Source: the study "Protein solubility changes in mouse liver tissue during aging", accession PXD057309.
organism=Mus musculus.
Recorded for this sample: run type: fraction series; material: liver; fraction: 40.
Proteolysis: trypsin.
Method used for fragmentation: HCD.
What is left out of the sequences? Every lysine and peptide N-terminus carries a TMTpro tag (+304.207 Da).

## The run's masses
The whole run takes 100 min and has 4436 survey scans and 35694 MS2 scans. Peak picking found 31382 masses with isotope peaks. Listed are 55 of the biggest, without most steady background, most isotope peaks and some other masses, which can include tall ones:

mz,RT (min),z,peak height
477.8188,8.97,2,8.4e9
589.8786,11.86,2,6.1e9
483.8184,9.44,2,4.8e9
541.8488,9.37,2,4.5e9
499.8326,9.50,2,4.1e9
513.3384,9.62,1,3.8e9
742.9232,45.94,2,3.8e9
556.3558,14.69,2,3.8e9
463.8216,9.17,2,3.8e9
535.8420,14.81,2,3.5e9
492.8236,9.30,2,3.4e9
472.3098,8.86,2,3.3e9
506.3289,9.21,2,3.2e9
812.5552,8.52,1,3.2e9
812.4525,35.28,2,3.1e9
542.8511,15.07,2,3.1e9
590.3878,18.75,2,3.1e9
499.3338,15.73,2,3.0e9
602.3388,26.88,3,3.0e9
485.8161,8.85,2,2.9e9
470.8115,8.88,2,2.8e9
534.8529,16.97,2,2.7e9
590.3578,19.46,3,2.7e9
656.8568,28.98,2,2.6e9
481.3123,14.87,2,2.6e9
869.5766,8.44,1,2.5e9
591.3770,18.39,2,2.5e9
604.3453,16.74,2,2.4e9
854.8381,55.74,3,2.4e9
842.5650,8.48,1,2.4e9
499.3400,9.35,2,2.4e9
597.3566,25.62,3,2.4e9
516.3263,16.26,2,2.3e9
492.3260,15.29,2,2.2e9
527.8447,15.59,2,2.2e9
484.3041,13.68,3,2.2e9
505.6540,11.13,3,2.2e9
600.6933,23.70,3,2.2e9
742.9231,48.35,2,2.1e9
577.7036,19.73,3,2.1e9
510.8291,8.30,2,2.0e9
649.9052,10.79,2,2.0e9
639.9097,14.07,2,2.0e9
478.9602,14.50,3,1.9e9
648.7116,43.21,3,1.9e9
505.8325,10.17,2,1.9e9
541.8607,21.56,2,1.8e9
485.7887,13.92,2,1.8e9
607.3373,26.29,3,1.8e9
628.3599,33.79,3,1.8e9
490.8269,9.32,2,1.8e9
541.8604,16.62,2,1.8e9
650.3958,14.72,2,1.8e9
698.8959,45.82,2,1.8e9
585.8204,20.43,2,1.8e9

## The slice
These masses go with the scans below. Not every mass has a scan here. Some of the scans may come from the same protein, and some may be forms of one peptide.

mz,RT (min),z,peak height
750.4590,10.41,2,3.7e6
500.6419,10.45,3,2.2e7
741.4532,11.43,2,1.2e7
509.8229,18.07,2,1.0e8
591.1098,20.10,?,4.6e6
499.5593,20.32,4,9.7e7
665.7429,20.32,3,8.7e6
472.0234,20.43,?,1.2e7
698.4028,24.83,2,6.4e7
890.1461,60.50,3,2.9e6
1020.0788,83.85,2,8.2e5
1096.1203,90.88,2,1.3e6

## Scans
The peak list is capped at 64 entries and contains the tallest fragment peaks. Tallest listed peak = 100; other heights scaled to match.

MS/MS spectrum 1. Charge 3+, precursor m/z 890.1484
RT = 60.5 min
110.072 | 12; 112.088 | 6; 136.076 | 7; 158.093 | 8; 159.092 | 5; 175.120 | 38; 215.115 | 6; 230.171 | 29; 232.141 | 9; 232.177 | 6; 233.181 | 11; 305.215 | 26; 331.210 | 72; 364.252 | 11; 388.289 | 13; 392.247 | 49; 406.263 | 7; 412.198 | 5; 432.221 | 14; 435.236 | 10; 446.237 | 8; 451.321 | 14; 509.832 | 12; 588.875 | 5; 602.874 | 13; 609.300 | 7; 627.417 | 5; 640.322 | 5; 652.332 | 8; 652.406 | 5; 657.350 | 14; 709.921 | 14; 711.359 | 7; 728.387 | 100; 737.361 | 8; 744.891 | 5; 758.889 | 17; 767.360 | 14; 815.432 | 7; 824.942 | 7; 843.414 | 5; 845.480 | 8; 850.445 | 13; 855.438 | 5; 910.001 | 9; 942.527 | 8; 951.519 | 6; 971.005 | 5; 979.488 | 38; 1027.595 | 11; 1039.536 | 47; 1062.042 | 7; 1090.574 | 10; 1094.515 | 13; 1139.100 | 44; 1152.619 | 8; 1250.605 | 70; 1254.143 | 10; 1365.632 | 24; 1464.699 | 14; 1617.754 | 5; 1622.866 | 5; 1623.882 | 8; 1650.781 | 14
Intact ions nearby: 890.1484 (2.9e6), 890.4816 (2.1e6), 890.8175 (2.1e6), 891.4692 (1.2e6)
Candidate: SPPKWVDGVDEIQYDVGR
Confidence in the match: very strong
Fragment ions: y3 = 331.21, y11 = 1250.61, b1 = 392.25, y17^2 = 1139.10, y8 = 979.49, y1 = 175.12, intact tag = 305.22, y12 = 1365.63, y14 = 1650.78, y13 = 1464.70, b7^2 = 709.92, y7 = 850.45, y9 = 1094.52, b5^2 = 602.87, b4^2 = 509.83, internal-PPKWVD = 1027.60, a1 = 364.25, y16^2 = 1090.57, b11^2 = 910.00, y2 = 232.14, y1-NH3 = 158.09, y6 = 737.36, b10^2 = 845.48, y4 = 446.24, imm. Y = 136.08, y5 = 609.30, y2-NH3 = 215.12, imm. R-NH3 = 112.09, imm. W = 159.09, internal-PPK = 627.42, b6^2 = 652.41

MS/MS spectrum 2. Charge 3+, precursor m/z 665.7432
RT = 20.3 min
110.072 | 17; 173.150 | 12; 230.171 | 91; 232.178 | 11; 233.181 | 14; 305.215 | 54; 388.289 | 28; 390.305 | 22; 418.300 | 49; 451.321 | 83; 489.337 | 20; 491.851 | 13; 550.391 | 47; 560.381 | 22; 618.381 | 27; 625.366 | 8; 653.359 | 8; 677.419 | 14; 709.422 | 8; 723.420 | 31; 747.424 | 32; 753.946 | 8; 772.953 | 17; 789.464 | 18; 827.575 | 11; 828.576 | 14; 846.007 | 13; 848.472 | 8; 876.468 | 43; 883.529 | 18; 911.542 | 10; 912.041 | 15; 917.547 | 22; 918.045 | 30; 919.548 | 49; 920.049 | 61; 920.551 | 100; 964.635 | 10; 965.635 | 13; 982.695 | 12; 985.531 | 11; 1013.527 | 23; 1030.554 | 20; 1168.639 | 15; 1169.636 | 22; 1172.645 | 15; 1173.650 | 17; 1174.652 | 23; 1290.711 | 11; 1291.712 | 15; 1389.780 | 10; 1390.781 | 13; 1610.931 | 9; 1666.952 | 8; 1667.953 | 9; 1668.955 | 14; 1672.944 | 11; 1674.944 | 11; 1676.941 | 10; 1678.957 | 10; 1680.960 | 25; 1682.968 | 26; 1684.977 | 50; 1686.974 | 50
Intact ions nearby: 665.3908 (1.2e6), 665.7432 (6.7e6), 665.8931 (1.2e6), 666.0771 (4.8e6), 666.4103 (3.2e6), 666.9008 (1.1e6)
Candidate: LAEEEHKVK
Confidence in the match: very strong
Fragment ions: y1 = 451.32, intact tag = 305.22, b1 = 418.30, y2 = 550.39, b5 = 876.47, b4 = 747.42, b7^2 = 723.42, b3 = 618.38, b6 = 1013.53, y4^2 = 560.38, a1 = 390.31, b2 = 489.34, y8^2 = 789.46, b8^2 = 772.95, imm. H = 110.07, y3^2 = 491.85, y3 = 982.70, a6 = 985.53, a5 = 848.47, y7^2 = 753.95

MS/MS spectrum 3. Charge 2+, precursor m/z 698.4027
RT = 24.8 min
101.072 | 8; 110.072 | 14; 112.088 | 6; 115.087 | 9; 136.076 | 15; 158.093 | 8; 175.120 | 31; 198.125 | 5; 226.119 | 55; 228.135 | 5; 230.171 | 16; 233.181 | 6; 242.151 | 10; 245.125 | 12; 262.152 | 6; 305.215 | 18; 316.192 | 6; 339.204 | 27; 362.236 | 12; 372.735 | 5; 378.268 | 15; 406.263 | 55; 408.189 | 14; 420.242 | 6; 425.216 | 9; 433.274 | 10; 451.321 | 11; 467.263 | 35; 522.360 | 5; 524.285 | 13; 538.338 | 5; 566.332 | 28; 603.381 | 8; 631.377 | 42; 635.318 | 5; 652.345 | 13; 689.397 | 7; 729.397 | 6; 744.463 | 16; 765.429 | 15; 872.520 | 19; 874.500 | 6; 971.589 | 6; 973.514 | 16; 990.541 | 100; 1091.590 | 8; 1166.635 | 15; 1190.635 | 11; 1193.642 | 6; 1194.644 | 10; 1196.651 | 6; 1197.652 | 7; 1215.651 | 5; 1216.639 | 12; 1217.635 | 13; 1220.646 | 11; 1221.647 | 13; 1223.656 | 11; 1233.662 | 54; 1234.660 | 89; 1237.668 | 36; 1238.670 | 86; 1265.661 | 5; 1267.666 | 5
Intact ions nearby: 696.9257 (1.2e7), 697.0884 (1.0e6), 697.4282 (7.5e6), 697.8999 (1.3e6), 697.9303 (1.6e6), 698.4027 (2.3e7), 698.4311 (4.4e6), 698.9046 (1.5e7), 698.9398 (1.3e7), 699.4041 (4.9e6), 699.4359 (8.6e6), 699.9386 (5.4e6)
Candidate: TPQIQVYSR
Confidence in the match: very strong
Fragment ions: y8 = 990.54, b1 = 406.26, b3 = 631.38, internal-PQIQ = 467.26, y1 = 175.12, internal-PQIQV = 566.33, internal-PQI = 339.20, b5 = 872.52, intact tag = 305.22, y8-NH3 = 973.51, b4 = 744.46, a1 = 378.27, y6 = 765.43, imm. Y = 136.08, y3-NH3 = 408.19, y4 = 524.29, y5 = 652.35, y2-NH3 = 245.13, y3 = 425.22, y1-NH3 = 158.09, imm. Q = 101.07, a3 = 603.38, precursor-H2O^2 = 689.40, y2 = 262.15, b6 = 971.59, imm. R-NH3 = 112.09, internal-PQIQVY = 729.40, y5-NH3 = 635.32

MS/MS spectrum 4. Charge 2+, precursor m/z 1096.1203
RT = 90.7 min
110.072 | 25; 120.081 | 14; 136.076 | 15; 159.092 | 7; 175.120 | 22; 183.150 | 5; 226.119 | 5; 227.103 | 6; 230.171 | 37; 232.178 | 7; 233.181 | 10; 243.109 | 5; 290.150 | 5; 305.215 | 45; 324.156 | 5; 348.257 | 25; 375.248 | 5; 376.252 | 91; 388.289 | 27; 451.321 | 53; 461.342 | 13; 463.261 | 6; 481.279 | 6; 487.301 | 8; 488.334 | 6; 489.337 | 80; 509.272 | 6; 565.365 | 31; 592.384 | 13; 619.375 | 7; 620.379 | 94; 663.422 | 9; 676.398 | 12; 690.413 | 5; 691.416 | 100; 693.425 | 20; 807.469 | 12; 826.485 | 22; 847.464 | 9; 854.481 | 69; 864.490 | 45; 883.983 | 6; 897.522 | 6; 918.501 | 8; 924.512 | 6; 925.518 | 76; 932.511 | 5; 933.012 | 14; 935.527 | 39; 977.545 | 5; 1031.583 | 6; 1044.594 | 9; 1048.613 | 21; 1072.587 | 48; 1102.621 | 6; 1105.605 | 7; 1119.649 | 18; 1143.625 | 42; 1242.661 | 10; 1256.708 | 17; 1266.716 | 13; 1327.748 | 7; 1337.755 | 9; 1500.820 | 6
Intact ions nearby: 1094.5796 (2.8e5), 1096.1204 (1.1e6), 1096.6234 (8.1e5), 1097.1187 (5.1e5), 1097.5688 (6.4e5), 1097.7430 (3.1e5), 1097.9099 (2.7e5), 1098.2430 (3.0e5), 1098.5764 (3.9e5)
Candidate: ALMAYAFALAGNQNK
Confidence in the match: very strong
Fragment ions: b4 = 691.42, b3 = 620.38, b1 = 376.25, b2 = 489.34, b6 = 925.52, b5 = 854.48, y1 = 451.32, b7 = 1072.59, intact tag = 305.22, y5 = 864.49, b8 = 1143.63, y6 = 935.53, y2 = 565.37, a1 = 348.26, a5 = 826.49, y7 = 1048.61, y3 = 693.43, y8 = 1119.65, b9 = 1256.71, imm. Y = 136.08, imm. F = 120.08, y9 = 1266.72, a3 = 592.38, a2 = 461.34, y3-NH3 = 676.40, y4 = 807.47, a7 = 1044.59, y5-NH3 = 847.46, y10 = 1337.76, a4 = 663.42, y6-NH3 = 918.50, b10 = 1327.75, y7-NH3 = 1031.58, y8-NH3 = 1102.62, a6 = 897.52, y11 = 1500.82, internal-NQ = 243.11, internal-AFA = 290.15

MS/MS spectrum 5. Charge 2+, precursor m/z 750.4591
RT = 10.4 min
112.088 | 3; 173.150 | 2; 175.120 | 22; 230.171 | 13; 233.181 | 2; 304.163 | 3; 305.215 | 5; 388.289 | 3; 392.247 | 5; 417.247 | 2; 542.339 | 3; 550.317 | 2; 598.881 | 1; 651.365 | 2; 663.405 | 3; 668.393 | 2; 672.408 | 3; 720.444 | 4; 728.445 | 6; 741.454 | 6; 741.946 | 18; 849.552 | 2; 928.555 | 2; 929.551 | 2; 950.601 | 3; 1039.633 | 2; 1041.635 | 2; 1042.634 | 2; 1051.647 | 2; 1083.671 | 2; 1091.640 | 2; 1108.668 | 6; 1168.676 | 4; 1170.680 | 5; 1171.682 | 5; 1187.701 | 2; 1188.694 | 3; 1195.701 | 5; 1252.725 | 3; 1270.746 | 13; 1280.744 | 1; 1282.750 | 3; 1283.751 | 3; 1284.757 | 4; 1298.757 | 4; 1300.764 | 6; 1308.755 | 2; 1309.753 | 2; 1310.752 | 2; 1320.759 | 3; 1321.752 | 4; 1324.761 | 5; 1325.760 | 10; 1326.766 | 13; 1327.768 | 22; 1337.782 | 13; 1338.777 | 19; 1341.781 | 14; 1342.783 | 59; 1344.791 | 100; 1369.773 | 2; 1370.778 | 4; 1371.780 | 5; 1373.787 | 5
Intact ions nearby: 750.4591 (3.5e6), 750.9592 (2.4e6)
Candidate: SGTTKIER
Confidence in the match: very strong
Fragment ions: y1 = 175.12, precursor-NH3^2 = 741.95, precursor-H2O^2 = 741.45, y7 = 1108.67, intact tag = 305.22, b1 = 392.25, y5 = 950.60, b5^2 = 542.34, b7^2 = 663.41, y2 = 304.16, imm. R-NH3 = 112.09, y4 = 849.55, y6 = 1051.65, y3 = 417.25, b5 = 1083.67, y7-NH3 = 1091.64, b4 = 651.37, b3 = 550.32, b6^2 = 598.88

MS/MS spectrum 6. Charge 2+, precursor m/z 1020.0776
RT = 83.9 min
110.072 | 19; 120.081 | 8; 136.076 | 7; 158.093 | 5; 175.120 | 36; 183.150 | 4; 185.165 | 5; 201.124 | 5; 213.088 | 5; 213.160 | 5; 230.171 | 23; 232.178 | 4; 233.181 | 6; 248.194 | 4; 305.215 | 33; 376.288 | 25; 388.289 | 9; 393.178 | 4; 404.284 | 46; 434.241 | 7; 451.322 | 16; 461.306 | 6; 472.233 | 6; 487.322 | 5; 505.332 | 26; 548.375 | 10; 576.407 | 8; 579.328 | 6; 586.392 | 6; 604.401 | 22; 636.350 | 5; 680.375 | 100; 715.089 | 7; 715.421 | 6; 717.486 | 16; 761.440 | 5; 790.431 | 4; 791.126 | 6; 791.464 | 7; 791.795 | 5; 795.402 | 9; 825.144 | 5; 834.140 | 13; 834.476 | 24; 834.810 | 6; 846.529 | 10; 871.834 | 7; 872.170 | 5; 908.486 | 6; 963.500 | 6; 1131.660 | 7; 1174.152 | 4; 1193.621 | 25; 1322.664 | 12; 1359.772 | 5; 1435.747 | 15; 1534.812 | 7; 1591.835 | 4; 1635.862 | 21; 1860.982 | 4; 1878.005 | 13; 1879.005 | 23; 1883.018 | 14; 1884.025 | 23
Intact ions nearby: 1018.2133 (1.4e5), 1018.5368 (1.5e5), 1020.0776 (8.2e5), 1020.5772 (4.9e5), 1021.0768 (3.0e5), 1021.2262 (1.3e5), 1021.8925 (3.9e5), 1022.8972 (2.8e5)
Candidate: VTVLEGDILDTQYLR
Confidence in the match: very strong
Fragment ions: y5 = 680.38, b1 = 404.28, y1 = 175.12, intact tag = 305.22, b2 = 505.33, a1 = 376.29, y10 = 1193.62, b3 = 604.40, y14 = 1635.86, b4 = 717.49, y12 = 1435.75, y11 = 1322.66, b5 = 846.53, y6 = 795.40, a3 = 576.41, imm. Y = 136.08, y13 = 1534.81, y3-NH3 = 434.24, b8 = 1131.66, b3-H2O = 586.39, y7 = 908.49, y4 = 579.33, internal-VL = 213.16, internal-TV = 201.12, internal-VL-CO = 185.17, b10 = 1359.77, b2-H2O = 487.32, y1-NH3 = 158.09, internal-TQY = 393.18

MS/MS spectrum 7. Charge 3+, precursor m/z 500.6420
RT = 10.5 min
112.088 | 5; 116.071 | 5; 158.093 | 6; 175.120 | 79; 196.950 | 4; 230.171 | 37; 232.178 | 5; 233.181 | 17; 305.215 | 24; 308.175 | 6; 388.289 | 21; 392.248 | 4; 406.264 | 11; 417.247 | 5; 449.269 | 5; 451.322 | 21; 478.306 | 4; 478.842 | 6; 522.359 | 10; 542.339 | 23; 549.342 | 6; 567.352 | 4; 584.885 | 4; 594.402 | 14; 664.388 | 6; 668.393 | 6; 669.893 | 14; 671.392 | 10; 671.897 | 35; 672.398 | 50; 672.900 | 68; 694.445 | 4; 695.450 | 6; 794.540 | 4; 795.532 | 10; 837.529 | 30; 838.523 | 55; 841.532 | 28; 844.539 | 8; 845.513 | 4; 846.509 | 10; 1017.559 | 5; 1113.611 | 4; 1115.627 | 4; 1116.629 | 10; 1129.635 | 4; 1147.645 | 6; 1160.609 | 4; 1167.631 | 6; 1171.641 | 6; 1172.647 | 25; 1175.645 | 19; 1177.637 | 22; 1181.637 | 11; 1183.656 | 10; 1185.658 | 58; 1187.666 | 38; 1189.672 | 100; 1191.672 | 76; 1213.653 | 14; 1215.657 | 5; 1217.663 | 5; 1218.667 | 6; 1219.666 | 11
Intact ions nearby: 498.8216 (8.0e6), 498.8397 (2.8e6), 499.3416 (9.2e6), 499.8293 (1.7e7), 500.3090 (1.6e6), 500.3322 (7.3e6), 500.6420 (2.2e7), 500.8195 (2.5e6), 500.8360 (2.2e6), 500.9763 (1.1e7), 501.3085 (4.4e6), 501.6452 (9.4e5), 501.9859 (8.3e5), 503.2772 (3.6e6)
The same neutral mass as scan 5, in a different charge state and at about the same time. The peaks in common include scan 5's b1, b5^2, y1 and y3.
Candidate: SGTTKIER
Confidence in the match: strong
Fragment ions: y1 = 175.12, intact tag = 305.22, b5^2 = 542.34, y1-NH3 = 158.09, imm. R-NH3 = 112.09, b2 = 449.27, y3 = 417.25, b1 = 392.25

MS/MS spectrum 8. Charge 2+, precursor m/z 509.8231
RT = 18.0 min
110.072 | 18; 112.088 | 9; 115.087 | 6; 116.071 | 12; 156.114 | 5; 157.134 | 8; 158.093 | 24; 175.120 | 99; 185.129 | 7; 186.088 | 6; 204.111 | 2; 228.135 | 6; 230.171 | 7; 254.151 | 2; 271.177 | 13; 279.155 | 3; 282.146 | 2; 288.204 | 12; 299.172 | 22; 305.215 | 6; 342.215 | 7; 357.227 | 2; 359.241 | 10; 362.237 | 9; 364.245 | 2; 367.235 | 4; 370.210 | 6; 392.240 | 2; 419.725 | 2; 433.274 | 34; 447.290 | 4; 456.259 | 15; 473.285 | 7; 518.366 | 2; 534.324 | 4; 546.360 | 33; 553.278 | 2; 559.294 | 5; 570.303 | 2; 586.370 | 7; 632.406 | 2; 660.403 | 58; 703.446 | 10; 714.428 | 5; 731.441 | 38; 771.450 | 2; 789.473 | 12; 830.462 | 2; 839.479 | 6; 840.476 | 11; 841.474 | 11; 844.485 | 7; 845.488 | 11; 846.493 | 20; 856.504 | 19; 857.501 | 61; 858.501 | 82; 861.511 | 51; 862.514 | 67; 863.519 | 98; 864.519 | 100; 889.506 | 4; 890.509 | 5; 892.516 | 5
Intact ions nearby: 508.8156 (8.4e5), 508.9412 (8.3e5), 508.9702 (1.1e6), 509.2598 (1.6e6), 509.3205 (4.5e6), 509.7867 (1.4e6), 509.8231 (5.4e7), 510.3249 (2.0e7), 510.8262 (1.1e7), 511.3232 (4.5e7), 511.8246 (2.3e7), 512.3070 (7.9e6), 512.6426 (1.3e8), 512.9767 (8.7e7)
Candidate: GALNAIR
Confidence in the match: very strong
Fragment ions: y1 = 175.12, b4 = 660.40, b5 = 731.44, b2 = 433.27, b3 = 546.36, y1-NH3 = 158.09, internal-ALN = 299.17, y4-NH3 = 456.26, y2-NH3 = 271.18, y2 = 288.20, y3 = 359.24, a5 = 703.45, imm. R-NH3 = 112.09, b1 = 362.24, y4 = 473.29, y5 = 586.37, y3-NH3 = 342.22, intact tag = 305.22, internal-ALNA = 370.21, a4 = 632.41, a3 = 518.37

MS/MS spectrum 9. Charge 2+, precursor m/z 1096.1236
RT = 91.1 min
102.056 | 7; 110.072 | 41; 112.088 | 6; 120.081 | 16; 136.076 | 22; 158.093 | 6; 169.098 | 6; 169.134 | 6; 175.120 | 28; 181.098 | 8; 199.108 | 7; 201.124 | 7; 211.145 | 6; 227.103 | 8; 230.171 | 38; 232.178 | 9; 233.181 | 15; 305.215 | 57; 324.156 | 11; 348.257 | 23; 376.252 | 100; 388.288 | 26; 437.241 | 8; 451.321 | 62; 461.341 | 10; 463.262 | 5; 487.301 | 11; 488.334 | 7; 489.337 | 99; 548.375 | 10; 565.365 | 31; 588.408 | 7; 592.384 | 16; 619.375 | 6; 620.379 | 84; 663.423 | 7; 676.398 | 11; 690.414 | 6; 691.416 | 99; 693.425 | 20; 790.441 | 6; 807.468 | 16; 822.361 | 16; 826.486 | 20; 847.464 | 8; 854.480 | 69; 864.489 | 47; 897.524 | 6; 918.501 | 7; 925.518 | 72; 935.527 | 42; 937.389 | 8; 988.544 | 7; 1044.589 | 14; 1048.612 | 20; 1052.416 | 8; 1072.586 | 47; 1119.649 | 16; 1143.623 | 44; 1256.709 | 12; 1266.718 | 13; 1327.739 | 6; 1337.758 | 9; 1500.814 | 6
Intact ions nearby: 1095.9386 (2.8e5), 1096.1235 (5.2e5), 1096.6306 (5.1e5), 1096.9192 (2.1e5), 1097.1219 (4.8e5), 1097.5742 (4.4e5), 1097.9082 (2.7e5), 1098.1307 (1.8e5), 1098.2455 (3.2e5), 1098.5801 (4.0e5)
Same precursor as scan 4 and at about the same time. The peaks in common include scan 4's y4, y5, y6, y7, y8, y9, y10 and y11.
Candidate: ALMAYAFALAGNQNK
Confidence in the match: very strong
Fragment ions: b1 = 376.25, b2 = 489.34, b4 = 691.42, b3 = 620.38, b6 = 925.52, b5 = 854.48, y1 = 451.32, intact tag = 305.22, y5 = 864.49, b7 = 1072.59, b8 = 1143.62, y6 = 935.53, y2 = 565.37, a1 = 348.26, imm. Y = 136.08, a5 = 826.49, y3 = 693.43, y7 = 1048.61, y4 = 807.47, y8 = 1119.65, a3 = 592.38, imm. F = 120.08, a7 = 1044.59, y9 = 1266.72, b9 = 1256.71, y3-NH3 = 676.40, a2 = 461.34, y10 = 1337.76, y5-NH3 = 847.46, a4 = 663.42, y6-NH3 = 918.50, y11 = 1500.81, b10 = 1327.74, a6 = 897.52, y4-NH3 = 790.44

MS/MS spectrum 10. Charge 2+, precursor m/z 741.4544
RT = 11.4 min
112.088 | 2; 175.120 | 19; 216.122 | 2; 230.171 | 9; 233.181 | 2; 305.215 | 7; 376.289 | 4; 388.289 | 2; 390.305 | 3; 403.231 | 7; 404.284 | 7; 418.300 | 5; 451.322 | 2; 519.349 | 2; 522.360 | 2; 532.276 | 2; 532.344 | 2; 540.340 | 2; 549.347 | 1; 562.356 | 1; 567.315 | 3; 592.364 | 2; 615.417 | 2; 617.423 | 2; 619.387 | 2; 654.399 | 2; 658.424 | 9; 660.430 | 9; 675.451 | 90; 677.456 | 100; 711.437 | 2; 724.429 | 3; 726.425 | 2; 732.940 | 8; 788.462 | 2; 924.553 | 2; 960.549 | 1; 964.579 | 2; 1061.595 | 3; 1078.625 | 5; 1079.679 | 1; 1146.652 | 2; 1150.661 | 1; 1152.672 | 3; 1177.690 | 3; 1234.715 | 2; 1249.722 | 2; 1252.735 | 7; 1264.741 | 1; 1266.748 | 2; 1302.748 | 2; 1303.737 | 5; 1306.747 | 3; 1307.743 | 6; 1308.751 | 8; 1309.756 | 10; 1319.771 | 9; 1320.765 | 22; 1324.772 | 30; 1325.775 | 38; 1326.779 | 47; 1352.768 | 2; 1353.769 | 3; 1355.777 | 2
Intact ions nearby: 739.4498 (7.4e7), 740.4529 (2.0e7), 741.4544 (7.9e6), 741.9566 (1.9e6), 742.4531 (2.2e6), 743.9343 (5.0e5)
Candidate: VQQQTAAK
Confidence in the match: moderate
Close rivals: VNKEVER (very weak)
Fragment ions (best match): precursor-NH3^2 = 732.94, b1 = 404.28, intact tag = 305.22, y7 = 1078.63, a1 = 376.29, y7-NH3 = 1061.60, b2 = 532.34, y1 = 451.32, y2 = 522.36, b4 = 788.46, b6 = 960.55

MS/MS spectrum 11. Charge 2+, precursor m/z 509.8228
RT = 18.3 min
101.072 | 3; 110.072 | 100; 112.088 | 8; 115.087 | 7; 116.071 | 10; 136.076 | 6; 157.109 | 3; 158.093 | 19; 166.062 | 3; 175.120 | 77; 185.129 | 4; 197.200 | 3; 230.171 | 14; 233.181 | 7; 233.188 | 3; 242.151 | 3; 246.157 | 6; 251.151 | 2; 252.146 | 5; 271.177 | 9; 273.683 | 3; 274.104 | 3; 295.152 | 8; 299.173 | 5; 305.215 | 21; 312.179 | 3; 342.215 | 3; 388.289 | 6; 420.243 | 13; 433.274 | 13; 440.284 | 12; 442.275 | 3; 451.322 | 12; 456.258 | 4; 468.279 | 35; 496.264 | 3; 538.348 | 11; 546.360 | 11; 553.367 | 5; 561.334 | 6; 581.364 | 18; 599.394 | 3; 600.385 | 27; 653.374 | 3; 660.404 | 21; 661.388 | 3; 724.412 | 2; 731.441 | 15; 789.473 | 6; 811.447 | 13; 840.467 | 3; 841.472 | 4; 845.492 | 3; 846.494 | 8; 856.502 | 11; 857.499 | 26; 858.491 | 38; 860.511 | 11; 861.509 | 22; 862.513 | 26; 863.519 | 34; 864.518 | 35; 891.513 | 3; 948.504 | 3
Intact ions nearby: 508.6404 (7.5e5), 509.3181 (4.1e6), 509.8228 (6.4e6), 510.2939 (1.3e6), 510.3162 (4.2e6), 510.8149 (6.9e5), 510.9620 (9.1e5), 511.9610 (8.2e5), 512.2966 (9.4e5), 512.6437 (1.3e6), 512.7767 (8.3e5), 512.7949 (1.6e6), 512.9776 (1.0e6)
Same precursor as scan 8 and at about the same time. Recurring here: scan 8's b2, b3, b4, b5 and y1.
Candidate: GALNAIR
Confidence in the match: strong
Fragment ions: y1 = 175.12, b4 = 660.40, intact tag = 305.22, y1-NH3 = 158.09, b5 = 731.44, b2 = 433.27, b3 = 546.36, y2-NH3 = 271.18, imm. R-NH3 = 112.09, internal-ALN = 299.17, y4-NH3 = 456.26, y3-NH3 = 342.22, y1-H2O = 157.11
Further peaks fit a co-eluting peptide: YIHSADIIHR, charge 3, m/z 510.29; its peaks: y2 = 312.18, y4 = 538.35, b2 = 581.36, y5 = 653.37, y6 = 724.41, y7 = 811.45, y8 = 948.50

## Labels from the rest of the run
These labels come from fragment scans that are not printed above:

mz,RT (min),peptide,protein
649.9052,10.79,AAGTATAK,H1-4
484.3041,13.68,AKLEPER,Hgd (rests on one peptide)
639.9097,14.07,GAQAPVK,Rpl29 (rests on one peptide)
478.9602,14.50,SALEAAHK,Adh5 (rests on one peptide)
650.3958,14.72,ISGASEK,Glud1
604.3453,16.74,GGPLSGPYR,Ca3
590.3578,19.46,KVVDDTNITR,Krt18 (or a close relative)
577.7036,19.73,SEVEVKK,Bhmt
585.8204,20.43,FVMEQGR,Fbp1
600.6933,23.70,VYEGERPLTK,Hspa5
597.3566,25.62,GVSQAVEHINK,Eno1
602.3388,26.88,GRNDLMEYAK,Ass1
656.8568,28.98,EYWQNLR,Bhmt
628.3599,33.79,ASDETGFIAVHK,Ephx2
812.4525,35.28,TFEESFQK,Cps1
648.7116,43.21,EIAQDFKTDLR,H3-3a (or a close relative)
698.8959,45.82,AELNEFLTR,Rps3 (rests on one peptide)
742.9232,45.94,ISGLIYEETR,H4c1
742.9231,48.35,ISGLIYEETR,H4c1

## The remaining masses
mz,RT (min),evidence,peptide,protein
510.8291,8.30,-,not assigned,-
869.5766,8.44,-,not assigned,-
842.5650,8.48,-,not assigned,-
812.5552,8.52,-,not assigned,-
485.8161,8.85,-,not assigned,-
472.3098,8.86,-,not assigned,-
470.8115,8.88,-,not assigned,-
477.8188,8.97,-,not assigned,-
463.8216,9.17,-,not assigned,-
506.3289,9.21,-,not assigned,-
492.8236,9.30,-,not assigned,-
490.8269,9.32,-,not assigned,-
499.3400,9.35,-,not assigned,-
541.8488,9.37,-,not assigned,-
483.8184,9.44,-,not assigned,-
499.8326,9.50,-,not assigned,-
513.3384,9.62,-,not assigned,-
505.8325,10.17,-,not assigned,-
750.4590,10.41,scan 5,SGTTKIER,Mug1
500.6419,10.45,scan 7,SGTTKIER,Mug1
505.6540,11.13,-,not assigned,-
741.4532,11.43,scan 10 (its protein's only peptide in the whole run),VQQQTAAK (uncertain),"Lin54, if the peptide is right (rests on one peptide)"
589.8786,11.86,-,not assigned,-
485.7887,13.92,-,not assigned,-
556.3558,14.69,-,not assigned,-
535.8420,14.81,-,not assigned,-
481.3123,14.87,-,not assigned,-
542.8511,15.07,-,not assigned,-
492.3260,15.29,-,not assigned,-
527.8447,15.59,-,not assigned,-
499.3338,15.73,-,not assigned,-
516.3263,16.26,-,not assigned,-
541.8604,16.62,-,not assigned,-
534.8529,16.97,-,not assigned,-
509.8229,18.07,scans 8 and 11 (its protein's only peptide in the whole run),GALNAIR,Srr (rests on one peptide)
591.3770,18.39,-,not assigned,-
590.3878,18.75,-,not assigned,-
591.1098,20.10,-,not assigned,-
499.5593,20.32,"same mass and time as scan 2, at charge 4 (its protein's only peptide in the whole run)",LAEEEHKVK,Fkbp4 (rests on one peptide)
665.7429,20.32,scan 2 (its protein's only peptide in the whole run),LAEEEHKVK,Fkbp4 (rests on one peptide)
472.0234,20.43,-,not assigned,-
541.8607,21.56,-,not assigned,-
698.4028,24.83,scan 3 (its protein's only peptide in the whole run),TPQIQVYSR,B2m (rests on one peptide)
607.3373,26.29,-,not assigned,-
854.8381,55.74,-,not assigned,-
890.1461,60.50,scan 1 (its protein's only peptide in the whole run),SPPKWVDGVDEIQYDVGR,Stx16 (rests on one peptide)
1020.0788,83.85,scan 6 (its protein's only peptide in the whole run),VTVLEGDILDTQYLR,Hsd3b2 (or a close relative) (rests on one peptide)
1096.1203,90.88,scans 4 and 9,ALMAYAFALAGNQNK,Mug1

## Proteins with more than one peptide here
- Scans 4, 5, 7 and 9: 2 peptides of Murinoglobulin-1 (Mug1, P28665). These scans cover residues 328-335 and 1150-1164 of its 1476 residues.